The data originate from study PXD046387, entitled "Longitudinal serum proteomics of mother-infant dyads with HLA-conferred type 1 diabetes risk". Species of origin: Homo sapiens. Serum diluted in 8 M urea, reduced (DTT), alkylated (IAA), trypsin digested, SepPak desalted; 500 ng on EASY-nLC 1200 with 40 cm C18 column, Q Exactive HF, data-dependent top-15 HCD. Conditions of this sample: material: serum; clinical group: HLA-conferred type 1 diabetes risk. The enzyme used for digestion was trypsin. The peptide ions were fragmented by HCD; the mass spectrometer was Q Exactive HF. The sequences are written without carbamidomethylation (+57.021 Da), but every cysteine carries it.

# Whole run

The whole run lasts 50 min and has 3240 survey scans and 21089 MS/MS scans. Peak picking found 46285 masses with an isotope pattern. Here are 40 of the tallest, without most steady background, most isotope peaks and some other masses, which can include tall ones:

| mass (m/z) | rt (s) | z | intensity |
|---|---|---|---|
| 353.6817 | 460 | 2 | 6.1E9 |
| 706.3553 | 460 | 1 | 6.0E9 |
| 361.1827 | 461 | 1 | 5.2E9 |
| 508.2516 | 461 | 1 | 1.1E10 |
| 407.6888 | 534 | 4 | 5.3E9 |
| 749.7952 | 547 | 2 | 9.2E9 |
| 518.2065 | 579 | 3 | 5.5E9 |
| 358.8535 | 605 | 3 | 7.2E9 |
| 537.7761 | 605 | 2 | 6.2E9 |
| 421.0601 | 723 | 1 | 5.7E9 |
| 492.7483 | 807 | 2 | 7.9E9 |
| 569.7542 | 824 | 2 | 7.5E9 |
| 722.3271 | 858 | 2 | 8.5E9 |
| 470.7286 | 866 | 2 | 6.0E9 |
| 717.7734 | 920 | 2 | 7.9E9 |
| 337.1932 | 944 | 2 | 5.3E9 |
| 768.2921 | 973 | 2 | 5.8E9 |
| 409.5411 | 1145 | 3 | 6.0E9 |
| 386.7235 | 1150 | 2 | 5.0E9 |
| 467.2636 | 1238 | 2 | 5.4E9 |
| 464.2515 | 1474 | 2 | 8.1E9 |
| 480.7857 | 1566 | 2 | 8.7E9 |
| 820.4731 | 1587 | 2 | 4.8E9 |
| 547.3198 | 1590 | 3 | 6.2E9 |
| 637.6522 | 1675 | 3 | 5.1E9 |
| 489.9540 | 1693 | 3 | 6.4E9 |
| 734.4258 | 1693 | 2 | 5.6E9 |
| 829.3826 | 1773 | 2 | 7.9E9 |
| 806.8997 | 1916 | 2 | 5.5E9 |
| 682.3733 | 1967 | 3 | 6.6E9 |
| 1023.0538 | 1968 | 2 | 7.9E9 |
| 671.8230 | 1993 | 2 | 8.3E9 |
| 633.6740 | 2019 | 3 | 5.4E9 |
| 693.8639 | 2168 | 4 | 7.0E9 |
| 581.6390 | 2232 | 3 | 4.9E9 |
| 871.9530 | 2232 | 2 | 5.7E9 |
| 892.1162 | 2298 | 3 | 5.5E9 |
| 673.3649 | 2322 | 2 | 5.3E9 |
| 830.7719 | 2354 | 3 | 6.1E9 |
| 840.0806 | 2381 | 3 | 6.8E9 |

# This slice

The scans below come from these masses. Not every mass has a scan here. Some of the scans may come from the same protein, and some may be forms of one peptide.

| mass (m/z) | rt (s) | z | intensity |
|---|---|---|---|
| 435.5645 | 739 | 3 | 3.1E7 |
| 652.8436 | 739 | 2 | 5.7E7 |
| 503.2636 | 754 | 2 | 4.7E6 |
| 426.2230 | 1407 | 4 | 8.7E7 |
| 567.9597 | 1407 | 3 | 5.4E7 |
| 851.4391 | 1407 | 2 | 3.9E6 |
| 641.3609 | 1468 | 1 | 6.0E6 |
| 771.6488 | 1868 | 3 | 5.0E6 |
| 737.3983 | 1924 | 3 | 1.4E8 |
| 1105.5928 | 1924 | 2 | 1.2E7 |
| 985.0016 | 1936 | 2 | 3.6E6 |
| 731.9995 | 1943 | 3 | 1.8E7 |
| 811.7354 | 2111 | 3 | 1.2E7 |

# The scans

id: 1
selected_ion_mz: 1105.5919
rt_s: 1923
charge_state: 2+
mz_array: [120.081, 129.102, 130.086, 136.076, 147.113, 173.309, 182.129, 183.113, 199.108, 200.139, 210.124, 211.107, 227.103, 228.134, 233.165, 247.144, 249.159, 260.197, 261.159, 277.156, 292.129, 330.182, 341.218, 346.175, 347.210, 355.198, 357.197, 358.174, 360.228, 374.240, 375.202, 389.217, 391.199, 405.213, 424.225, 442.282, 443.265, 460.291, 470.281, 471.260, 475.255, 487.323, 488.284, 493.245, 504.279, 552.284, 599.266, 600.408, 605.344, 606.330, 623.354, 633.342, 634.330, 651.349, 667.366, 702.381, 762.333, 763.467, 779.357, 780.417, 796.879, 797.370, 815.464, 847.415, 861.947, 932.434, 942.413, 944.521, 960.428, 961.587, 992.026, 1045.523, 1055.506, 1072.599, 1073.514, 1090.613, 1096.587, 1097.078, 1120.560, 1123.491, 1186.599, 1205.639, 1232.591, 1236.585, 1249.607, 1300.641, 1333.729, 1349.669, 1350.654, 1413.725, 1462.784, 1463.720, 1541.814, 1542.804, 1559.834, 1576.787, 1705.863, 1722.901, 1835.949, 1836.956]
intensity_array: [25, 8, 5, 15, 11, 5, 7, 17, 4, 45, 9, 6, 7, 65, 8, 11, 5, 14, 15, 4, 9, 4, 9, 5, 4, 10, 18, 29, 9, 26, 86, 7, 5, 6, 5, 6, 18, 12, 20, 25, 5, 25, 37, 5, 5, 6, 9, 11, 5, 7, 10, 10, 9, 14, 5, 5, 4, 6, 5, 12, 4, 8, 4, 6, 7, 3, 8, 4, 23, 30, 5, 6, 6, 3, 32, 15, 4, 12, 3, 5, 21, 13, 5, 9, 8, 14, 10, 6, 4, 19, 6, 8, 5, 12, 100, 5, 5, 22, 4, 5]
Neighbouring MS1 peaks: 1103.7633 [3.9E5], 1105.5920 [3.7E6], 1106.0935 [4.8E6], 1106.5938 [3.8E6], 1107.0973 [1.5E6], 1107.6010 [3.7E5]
Hits:
1. QVFLYPEKDEPTYILNIK [very high]
Protein: Apolipoprotein B-100 (APOB, P04114)
Peak annotations: 120.081 (Imm-F), 129.102 (y1-H2O), 130.086 (y1-NH3), 136.076 (Imm-Y), 147.113 (y1), 199.108 (PT internal), 200.139 (a2), 210.124 (b2-H2O), 211.107 (b2-NH3), 227.103 (PE internal), 228.134 (b2), 233.165 (FL-CO internal), 247.144 (VF internal), 249.159 (LY-CO internal), 260.197 (y2), 261.159 (FL internal), 277.156 (LY internal), 341.218 (ILN internal), 347.210 (a3), 355.198 (PEK internal), 357.197 (b3-H2O), 358.174 (b3-NH3), 360.228 (VFL internal), 374.240 (y3), 375.202 (b3), 424.225 (FLY internal), 460.291 (a4), 470.281 (b4-H2O), 471.260 (b4-NH3), 475.255 (PTYI internal), 487.323 (y4), 488.284 (b4), 504.279 (YILN internal), 599.266 (PEKDE internal), 600.408 (y5), 623.354 (a5), 633.342 (b5-H2O), 634.330 (b5-NH3), 651.349 (b5), 667.366 (y11 2+), 702.381 (PTYILN internal), 763.467 (y6), 780.417 (y13 2+), 796.879 (b13-H2O 2+), 797.370 (b13-NH3 2+), 861.947 (y14 2+), 992.026 (y16 2+), 1072.599 (y9-H2O), 1090.613 (y9), 1096.587 (precursor-H2O 2+), 1097.078 (precursor-NH3 2+), 1120.560 (b9), 1205.639 (y10), 1232.591 (b10-NH3), 1249.607 (b10), 1333.729 (y11), 1462.784 (y12), 1541.814 (y13-H2O), 1542.804 (y13-NH3), 1559.834 (y13), 1705.863 (b14-H2O), 1722.901 (y14), 1836.956 (b15)

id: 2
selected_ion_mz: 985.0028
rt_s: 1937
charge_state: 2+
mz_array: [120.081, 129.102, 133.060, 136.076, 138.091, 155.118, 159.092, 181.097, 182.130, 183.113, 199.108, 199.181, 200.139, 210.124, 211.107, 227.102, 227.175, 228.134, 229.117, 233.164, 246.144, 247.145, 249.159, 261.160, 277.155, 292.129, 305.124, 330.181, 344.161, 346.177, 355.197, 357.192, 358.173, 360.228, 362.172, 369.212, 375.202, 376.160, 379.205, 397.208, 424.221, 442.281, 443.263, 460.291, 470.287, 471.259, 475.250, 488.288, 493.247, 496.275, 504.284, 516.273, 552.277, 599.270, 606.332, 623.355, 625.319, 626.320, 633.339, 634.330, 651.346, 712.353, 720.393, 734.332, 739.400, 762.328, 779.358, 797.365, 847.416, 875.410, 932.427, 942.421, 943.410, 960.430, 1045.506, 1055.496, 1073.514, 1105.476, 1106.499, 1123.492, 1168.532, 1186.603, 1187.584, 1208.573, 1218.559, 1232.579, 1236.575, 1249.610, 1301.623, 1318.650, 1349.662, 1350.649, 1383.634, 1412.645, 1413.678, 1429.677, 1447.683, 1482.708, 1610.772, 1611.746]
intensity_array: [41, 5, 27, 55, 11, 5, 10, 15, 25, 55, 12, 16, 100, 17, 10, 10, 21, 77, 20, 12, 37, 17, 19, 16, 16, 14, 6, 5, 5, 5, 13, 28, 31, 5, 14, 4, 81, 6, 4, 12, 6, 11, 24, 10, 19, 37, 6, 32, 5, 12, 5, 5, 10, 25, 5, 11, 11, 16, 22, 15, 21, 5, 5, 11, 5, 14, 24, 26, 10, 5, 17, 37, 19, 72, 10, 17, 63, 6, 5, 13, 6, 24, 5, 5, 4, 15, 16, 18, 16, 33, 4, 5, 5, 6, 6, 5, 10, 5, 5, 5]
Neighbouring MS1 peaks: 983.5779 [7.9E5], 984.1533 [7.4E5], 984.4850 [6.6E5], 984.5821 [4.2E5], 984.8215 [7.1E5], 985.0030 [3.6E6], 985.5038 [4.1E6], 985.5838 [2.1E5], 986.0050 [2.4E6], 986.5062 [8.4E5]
Against scan 1, the neutral mass is about 241.18 Da lighter. Shared peaks include that scan's b2, b3, b4, b5 and b10. Moved by the same mass: scan 1's y3 to 133.060 (y1 here), y4 to 246.144 (y2 here), y13 to 1318.650 (y11 here).
Hits:
1. QVFLYPEKDEPTYILN [very high]
Protein: Apolipoprotein B-100 (APOB, P04114)
Peak annotations: 120.081 (Imm-F), 133.060 (y1), 136.076 (Imm-Y), 181.097 (PT-H2O internal), 199.108 (PT internal), 199.181 (IL-CO internal), 200.139 (a2), 210.124 (b2-H2O), 211.107 (b2-NH3), 227.102 (PE internal), 227.175 (IL internal), 228.134 (b2), 229.117 (y2-NH3), 233.164 (FL-CO internal), 246.144 (y2), 247.145 (VF internal), 249.159 (LY-CO internal), 261.160 (FL internal), 277.155 (LY internal), 344.161 (PTY-H2O internal), 355.197 (PEK internal), 357.192 (b3-H2O), 358.173 (b3-NH3), 360.228 (VFL internal), 362.172 (PTY internal), 375.202 (b3), 424.221 (FLY internal), 460.291 (a4), 471.259 (b4-NH3), 488.288 (b4), 504.284 (y4-H2O), 552.277 (b9-NH3 2+), 599.270 (PEKDE internal), 623.355 (a5), 633.339 (b5-H2O), 651.346 (b5), 720.393 (y6), 1232.579 (b10-NH3), 1249.610 (b10), 1301.623 (y11-NH3), 1318.650 (y11), 1610.772 (b13)

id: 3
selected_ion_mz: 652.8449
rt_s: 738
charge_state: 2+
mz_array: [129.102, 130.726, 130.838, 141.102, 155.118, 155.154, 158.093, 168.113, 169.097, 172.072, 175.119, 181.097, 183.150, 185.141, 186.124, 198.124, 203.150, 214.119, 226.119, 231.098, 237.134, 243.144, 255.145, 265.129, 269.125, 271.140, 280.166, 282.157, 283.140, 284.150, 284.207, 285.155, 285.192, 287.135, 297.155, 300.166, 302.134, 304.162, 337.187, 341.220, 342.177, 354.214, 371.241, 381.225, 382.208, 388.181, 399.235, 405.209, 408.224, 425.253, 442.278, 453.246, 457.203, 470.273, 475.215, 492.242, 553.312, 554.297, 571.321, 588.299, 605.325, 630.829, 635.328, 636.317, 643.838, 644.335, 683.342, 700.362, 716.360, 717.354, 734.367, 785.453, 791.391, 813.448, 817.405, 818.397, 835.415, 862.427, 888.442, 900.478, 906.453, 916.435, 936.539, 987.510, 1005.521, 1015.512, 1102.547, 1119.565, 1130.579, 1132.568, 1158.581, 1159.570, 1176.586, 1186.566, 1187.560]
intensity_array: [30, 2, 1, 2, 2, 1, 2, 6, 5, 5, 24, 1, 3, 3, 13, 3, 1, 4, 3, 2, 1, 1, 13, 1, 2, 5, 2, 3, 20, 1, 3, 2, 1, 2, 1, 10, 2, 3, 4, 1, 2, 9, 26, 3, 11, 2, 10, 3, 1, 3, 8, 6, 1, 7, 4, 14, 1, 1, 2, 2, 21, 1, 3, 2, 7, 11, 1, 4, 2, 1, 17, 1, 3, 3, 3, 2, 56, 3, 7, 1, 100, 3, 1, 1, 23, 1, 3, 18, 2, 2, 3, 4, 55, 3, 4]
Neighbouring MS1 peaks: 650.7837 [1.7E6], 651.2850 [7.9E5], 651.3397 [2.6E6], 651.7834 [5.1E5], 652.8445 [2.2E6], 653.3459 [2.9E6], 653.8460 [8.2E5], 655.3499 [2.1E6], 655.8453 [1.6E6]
Hits:
1. KGNVATEISTER [very high]
Protein: Apolipoprotein B-100 (APOB, P04114)
Peak annotations: 158.093 (y1-NH3), 168.113 (b2-H2O), 169.097 (b2-NH3), 172.072 (GN internal), 175.119 (y1), 186.124 (b2), 214.119 (NV internal), 231.098 (TE internal), 271.140 (GNV internal), 282.157 (b3-H2O), 283.140 (b3-NH3), 285.155 (NVA internal), 287.135 (y2-NH3), 300.166 (b3), 302.134 (ATE internal), 304.162 (y2), 342.177 (GNVA internal), 371.241 (a4), 381.225 (b4-H2O), 382.208 (b4-NH3), 388.181 (y3-NH3), 399.235 (b4), 405.209 (y3), 442.278 (a5), 453.246 (b5-NH3), 470.273 (b5), 475.215 (y4-NH3), 492.242 (y4), 553.312 (b6-H2O), 554.297 (b6-NH3), 571.321 (b6), 588.299 (y5-NH3), 605.325 (y5), 643.838 (precursor-H2O 2+), 644.335 (precursor-NH3 2+), 683.342 (b7-NH3), 700.362 (b7), 716.360 (y6-H2O), 734.367 (y6), 785.453 (a8), 813.448 (b8), 817.405 (y7-H2O), 818.397 (y7-NH3), 835.415 (y7), 888.442 (y8-H2O), 900.478 (b9), 906.453 (y8), 987.510 (y9-H2O), 1005.521 (y9), 1102.547 (y10-NH3), 1119.565 (y10), 1130.579 (b11), 1158.581 (y11-H2O), 1176.586 (y11)

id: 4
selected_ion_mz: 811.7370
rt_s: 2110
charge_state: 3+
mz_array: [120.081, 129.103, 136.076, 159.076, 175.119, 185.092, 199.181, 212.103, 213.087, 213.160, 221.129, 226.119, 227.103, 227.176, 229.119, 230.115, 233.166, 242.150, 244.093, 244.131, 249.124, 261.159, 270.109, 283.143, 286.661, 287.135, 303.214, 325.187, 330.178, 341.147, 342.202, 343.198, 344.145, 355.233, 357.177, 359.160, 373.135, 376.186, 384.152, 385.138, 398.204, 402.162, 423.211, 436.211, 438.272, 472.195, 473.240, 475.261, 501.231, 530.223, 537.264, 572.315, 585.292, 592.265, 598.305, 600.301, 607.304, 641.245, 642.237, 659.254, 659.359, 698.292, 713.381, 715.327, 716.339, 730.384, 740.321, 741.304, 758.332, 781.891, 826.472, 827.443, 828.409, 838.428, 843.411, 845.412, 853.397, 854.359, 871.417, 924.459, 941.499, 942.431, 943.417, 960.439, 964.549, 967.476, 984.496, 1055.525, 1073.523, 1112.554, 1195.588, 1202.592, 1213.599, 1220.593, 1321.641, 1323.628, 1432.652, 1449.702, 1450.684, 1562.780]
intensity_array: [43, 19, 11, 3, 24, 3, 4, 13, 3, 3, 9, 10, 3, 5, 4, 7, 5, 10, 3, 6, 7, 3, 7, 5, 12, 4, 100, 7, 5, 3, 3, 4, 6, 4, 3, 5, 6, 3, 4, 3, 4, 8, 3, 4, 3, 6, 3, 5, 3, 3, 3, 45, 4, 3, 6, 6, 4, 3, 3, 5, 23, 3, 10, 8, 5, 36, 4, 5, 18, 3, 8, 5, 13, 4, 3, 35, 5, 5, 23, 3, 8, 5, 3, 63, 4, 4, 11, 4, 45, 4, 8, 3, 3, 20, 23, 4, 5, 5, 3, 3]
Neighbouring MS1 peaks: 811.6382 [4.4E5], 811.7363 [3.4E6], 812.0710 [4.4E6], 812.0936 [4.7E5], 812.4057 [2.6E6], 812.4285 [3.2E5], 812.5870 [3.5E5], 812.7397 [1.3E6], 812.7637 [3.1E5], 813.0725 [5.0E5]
Hits:
1. (+43.01)-DKDQEVLLQTFLDDASPGDKR [high]
Protein: Apolipoprotein B-100 (APOB, P04114)
Peak annotations: 120.081 (Imm-F), 159.076 (AS internal), 175.119 (y1), 185.092 (SP internal), 199.181 (LL-CO internal), 212.103 (QT-H2O internal), 213.160 (VL internal), 221.129 (TF-CO internal), 227.176 (LL internal), 229.119 (EV internal), 230.115 (QT internal), 233.166 (FL-CO internal), 242.150 (LQ internal), 244.093 (DQ internal), 244.131 (KD internal), 249.124 (TF internal), 261.159 (FL internal), 270.109 (b2-NH3), 286.661 (y5 2+), 287.135 (b2), 303.214 (y2), 325.187 (LQT-H2O internal), 330.178 (y6 2+), 342.202 (EVL internal), 343.198 (LQT internal), 344.145 (LDD internal), 355.233 (LLQ internal), 357.177 (QEV internal), 373.135 (DQE internal), 376.186 (FLD internal), 384.152 (b3-H2O), 385.138 (b3-NH3), 398.204 (PGDK internal), 402.162 (b3), 423.211 (y8 2+), 436.211 (b7 2+), 475.261 (y4), 501.231 (KDQE internal), 530.223 (b4), 537.264 (y10 2+), 572.315 (y5), 598.305 (b10-H2O 2+), 607.304 (b10 2+), 641.245 (b5-H2O), 642.237 (b5-NH3), 716.339 (y13-H2O 2+), 730.384 (y7), 740.321 (b6-H2O), 741.304 (b6-NH3), 758.332 (b6), 781.891 (y14 2+), 838.428 (y15 2+), 843.411 (b14-H2O 2+), 845.412 (y8), 853.397 (b7-H2O), 871.417 (b7), 942.431 (y9-H2O), 943.417 (y9-NH3), 960.439 (y9), 967.476 (b8-NH3), 984.496 (b8), 1055.525 (y10-H2O), 1073.523 (y10), 1112.554 (b9), 1195.588 (b10-H2O), 1202.592 (y11-H2O), 1213.599 (b10), 1220.593 (y11), 1321.641 (y12), 1449.702 (y13), 1562.780 (y14)

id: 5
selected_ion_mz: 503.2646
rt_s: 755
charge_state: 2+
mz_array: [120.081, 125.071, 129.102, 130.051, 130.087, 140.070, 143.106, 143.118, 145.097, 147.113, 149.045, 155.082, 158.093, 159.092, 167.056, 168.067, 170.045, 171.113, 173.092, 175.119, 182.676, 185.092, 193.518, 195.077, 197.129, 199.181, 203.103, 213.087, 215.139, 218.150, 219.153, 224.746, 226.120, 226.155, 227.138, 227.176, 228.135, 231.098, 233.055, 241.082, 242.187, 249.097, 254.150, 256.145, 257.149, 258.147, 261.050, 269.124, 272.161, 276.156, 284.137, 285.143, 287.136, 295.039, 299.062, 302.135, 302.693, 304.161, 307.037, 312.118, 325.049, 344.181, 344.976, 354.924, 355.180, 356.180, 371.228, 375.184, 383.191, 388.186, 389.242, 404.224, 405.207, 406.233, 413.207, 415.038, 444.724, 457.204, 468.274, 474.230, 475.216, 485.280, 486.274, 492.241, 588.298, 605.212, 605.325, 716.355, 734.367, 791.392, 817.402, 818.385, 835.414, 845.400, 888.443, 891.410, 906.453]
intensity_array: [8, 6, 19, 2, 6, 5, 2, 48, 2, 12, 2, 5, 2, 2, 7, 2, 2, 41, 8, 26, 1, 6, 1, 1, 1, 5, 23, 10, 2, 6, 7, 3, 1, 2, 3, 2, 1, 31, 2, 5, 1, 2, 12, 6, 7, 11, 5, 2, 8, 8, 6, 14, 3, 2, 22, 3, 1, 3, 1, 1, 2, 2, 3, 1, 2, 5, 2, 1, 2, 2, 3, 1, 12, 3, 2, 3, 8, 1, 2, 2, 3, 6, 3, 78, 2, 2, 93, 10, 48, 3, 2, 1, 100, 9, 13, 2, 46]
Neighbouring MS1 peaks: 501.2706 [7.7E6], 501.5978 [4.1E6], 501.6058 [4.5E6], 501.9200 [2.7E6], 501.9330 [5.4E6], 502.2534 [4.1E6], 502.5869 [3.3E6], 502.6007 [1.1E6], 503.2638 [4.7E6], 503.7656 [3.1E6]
Compared with scan 3, the neutral mass is about 299.16 Da lighter. Recurring here: that scan's y1, y2, y3, y4, y5, y6, y7 and y8. Moved by the same mass: that scan's b5 to 171.113 (b2 here), b6 to 272.161 (b3 here).
Hits:
1. VATEISTER [very high]
Protein: Apolipoprotein B-100 (APOB, P04114)
Peak annotations: 143.118 (a2), 145.097 (AT-CO internal), 155.082 (AT-H2O internal), 158.093 (y1-NH3), 171.113 (b2), 173.092 (AT internal), 175.119 (y1), 203.103 (TE-CO internal), 213.087 (TE-H2O internal), 231.098 (TE internal), 254.150 (b3-H2O), 272.161 (b3), 287.136 (y2-NH3), 302.135 (ATE internal), 304.161 (y2), 344.181 (TEI internal), 383.191 (b4-H2O), 388.186 (y3-NH3), 405.207 (y3), 444.724 (y8-H2O 2+), 474.230 (y4-H2O), 475.216 (y4-NH3), 492.241 (y4), 588.298 (y5-NH3), 605.325 (y5), 716.355 (y6-H2O), 734.367 (y6), 817.402 (y7-H2O), 818.385 (y7-NH3), 835.414 (y7), 888.443 (y8-H2O), 906.453 (y8)

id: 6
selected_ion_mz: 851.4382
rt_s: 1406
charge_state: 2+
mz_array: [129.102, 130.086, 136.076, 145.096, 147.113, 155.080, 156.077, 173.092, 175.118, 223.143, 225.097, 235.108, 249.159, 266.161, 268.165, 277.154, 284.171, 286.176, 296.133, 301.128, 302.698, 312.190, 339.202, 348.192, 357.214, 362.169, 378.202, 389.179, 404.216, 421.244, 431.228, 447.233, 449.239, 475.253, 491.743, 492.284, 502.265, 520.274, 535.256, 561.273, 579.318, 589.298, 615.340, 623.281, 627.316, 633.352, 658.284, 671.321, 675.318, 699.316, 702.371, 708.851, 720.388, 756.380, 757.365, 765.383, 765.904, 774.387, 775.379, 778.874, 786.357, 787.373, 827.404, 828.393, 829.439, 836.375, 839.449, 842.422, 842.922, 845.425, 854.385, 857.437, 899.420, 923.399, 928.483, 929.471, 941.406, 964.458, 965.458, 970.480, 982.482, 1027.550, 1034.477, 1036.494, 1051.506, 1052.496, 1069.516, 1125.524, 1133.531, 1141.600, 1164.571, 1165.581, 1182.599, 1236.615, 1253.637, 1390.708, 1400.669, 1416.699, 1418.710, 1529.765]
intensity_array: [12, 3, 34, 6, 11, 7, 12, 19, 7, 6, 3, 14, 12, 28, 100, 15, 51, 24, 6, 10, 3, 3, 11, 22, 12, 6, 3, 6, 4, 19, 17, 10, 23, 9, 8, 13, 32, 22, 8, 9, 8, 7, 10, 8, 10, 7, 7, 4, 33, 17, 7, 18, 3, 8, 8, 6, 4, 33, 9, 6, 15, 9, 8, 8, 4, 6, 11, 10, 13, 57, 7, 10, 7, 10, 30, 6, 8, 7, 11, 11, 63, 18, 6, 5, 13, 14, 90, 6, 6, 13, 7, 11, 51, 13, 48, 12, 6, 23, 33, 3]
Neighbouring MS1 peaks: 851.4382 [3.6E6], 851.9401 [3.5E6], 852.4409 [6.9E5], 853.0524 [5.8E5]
Hits:
1. ATLYALSHAVNNYHK [very high]
Protein: Apolipoprotein B-100 (APOB, P04114)
Peak annotations: 129.102 (y1-H2O), 130.086 (y1-NH3), 136.076 (Imm-Y), 145.096 (a2), 147.113 (y1), 155.080 (b2-H2O), 173.092 (b2), 225.097 (SH internal), 235.108 (YA internal), 249.159 (LY-CO internal), 266.161 (y2-H2O), 268.165 (b3-H2O), 277.154 (LY internal), 284.171 (y2), 286.176 (b3), 296.133 (SHA internal), 301.128 (YH internal), 348.192 (LYA internal), 378.202 (TLY internal), 421.244 (a4), 431.228 (b4-H2O), 447.233 (y3), 449.239 (b4), 491.743 (y8 2+), 502.265 (b5-H2O), 520.274 (b5), 535.256 (y9 2+), 561.273 (y4), 615.340 (b6-H2O), 627.316 (y11 2+), 633.352 (b6), 658.284 (y5-NH3), 675.318 (y5), 702.371 (b7-H2O), 708.851 (y12 2+), 720.388 (b7), 756.380 (y13-H2O 2+), 757.365 (y6-NH3), 765.383 (y13 2+), 774.387 (y6), 828.393 (y7-NH3), 839.449 (b8-H2O), 842.422 (precursor-H2O 2+), 842.922 (precursor-NH3 2+), 845.425 (y7), 857.437 (b8), 928.483 (b9), 965.458 (y8-NH3), 982.482 (y8), 1027.550 (b10), 1051.506 (y9-H2O), 1052.496 (y9-NH3), 1069.516 (y9), 1141.600 (b11), 1164.571 (y10-H2O), 1165.581 (y10-NH3), 1182.599 (y10), 1236.615 (y11-NH3), 1253.637 (y11), 1390.708 (a13), 1400.669 (b13-H2O), 1416.699 (y12), 1418.710 (b13), 1529.765 (y13)

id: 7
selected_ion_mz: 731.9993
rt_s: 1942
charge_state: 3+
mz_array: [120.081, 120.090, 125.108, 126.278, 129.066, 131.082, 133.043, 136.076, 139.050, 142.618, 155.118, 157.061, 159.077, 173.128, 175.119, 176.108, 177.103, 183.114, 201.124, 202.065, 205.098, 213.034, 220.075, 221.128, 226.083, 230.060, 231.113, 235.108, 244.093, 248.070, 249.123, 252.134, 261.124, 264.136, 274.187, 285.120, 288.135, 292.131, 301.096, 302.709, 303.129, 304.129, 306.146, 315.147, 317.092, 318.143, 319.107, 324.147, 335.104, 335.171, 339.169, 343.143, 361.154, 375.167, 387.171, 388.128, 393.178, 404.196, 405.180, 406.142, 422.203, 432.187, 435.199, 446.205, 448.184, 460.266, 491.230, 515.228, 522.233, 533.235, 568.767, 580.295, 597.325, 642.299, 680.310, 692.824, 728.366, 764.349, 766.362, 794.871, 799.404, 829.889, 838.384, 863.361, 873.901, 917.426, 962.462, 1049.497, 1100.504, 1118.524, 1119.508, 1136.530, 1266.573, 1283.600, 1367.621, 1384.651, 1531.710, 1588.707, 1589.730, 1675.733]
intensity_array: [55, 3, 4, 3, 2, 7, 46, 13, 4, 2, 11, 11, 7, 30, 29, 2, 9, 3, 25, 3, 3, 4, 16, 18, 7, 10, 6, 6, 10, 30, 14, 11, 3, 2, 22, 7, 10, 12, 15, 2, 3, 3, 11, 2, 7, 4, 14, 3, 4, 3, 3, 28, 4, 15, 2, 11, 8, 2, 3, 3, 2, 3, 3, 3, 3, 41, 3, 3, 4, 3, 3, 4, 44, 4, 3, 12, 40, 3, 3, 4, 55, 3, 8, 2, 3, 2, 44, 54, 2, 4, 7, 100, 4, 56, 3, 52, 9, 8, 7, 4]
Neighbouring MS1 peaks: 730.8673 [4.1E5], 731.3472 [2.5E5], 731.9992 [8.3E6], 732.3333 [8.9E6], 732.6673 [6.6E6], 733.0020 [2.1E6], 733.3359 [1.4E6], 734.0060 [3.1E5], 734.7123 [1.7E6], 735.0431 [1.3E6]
Hits:
1. LSCSASGFTFSSYAMHWVR [very high]
Protein: Immunoglobulin heavy variable 3-64D (IGHV3-64D, A0A0J9YX35)
Peak annotations: 120.081 (Imm-F), 131.082 (SA-CO internal), 133.043 (Imm-C(cam)), 136.076 (Imm-Y), 159.077 (SA internal), 173.128 (a2), 175.119 (y1), 177.103 (GF-CO internal), 183.114 (b2-H2O), 201.124 (b2), 205.098 (GF internal), 220.075 (SC-CO internal), 221.128 (FT-CO internal), 230.060 (SC-H2O internal), 231.113 (FT-H2O internal), 235.108 (FS internal), 248.070 (SC internal), 249.123 (FT internal), 274.187 (y2), 288.135 (GFT-H2O internal), 292.131 (SGF internal), 301.096 (CSA-H2O internal), 303.129 (SASG internal), 306.146 (GFT internal), 317.092 (SCS-H2O internal), 319.107 (CSA internal), 324.147 (HW internal), 335.104 (SCS internal), 343.143 (b3-H2O), 361.154 (b3), 393.178 (SGFT internal), 406.142 (SCSA internal), 448.184 (b4), 460.266 (y3), 568.767 (y9 2+), 580.295 (y4-NH3), 597.325 (y4), 642.299 (y10 2+), 692.824 (y11 2+), 728.366 (y5), 766.362 (y12 2+), 794.871 (y13 2+), 799.404 (y6), 838.384 (y14 2+), 873.901 (y15 2+), 917.426 (y16 2+), 962.462 (y7), 1049.497 (y8), 1118.524 (y9-H2O), 1119.508 (y9-NH3), 1136.530 (y9), 1266.573 (y10-NH3), 1283.600 (y10), 1367.621 (y11-NH3), 1384.651 (y11), 1531.710 (y12)

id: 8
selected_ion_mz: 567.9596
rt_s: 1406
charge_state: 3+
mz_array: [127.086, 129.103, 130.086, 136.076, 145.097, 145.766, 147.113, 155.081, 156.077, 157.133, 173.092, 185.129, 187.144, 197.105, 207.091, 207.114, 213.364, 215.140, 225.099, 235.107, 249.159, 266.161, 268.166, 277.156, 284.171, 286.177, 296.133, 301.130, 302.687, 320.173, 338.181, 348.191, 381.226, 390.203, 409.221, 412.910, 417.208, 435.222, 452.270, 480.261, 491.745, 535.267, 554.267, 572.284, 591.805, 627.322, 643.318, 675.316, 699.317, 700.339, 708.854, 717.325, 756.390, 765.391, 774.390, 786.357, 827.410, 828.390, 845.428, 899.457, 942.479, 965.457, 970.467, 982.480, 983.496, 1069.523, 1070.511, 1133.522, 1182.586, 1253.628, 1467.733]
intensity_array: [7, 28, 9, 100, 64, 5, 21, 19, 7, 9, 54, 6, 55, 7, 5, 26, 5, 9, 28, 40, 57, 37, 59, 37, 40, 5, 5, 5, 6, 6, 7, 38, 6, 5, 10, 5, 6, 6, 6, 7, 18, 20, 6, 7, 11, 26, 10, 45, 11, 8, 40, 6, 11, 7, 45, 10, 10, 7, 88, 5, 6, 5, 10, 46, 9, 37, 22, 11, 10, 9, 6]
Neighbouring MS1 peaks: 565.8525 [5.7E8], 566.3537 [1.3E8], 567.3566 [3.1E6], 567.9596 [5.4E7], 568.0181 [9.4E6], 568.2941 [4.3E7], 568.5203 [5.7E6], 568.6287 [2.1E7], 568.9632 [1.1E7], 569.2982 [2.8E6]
The same neutral mass as scan 6, at another charge and at about the same time. The peaks in common include that scan's y8 2+, y9, y9 2+, y10, y11, y11 2+, y12 2+ and y13 2+.
Hits:
1. ATLYALSHAVNNYHK [very high]
Protein: Apolipoprotein B-100 (APOB, P04114)
Peak annotations: 129.103 (y1-H2O), 130.086 (y1-NH3), 136.076 (Imm-Y), 145.097 (a2), 147.113 (y1), 155.081 (b2-H2O), 157.133 (AL-CO internal), 173.092 (b2), 185.129 (AL internal), 187.144 (TL-CO internal), 197.105 (SH-CO internal), 207.114 (YA-CO internal), 215.140 (TL internal), 225.099 (SH internal), 235.107 (YA internal), 249.159 (LY-CO internal), 266.161 (y2-H2O), 268.166 (b3-H2O), 277.156 (LY internal), 284.171 (y2), 286.177 (b3), 296.133 (SHA internal), 301.130 (YH internal), 320.173 (LSH-H2O internal), 338.181 (LSH internal), 348.191 (LYA internal), 409.221 (ALSH internal), 435.222 (YALS internal), 491.745 (y8 2+), 535.267 (y9 2+), 591.805 (y10 2+), 627.322 (y11 2+), 675.316 (y5), 700.339 (y12-NH3 2+), 708.854 (y12 2+), 756.390 (y13-H2O 2+), 765.391 (y13 2+), 774.390 (y6), 828.390 (y7-NH3), 845.428 (y7), 965.457 (y8-NH3), 982.480 (y8), 1069.523 (y9), 1182.586 (y10), 1253.628 (y11)

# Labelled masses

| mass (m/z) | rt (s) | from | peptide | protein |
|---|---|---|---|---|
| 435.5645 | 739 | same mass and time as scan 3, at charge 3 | KGNVATEISTER | APOB |
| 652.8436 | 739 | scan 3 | KGNVATEISTER | APOB |
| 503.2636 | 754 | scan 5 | VATEISTER | APOB |
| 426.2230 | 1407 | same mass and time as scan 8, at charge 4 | ATLYALSHAVNNYHK | APOB |
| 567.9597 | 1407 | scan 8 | ATLYALSHAVNNYHK | APOB |
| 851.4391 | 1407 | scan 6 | ATLYALSHAVNNYHK | APOB |
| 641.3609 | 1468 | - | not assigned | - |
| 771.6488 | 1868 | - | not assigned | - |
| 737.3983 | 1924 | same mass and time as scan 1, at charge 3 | QVFLYPEKDEPTYILNIK | APOB |
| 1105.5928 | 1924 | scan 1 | QVFLYPEKDEPTYILNIK | APOB |
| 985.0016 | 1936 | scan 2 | QVFLYPEKDEPTYILN | APOB |
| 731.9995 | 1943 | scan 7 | LSCSASGFTFSSYAMHWVR | IGHV3-64D |
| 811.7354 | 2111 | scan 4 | (+43.01)-DKDQEVLLQTFLDDASPGDKR | APOB |

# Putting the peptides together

- Scans 1, 2, 3, 4, 5, 6 and 8: 6 peptides of Apolipoprotein B-100 (APOB, P04114). These scans cover residues 140-157, 196-207, 440-454 and 538-558 of its 4563 residues.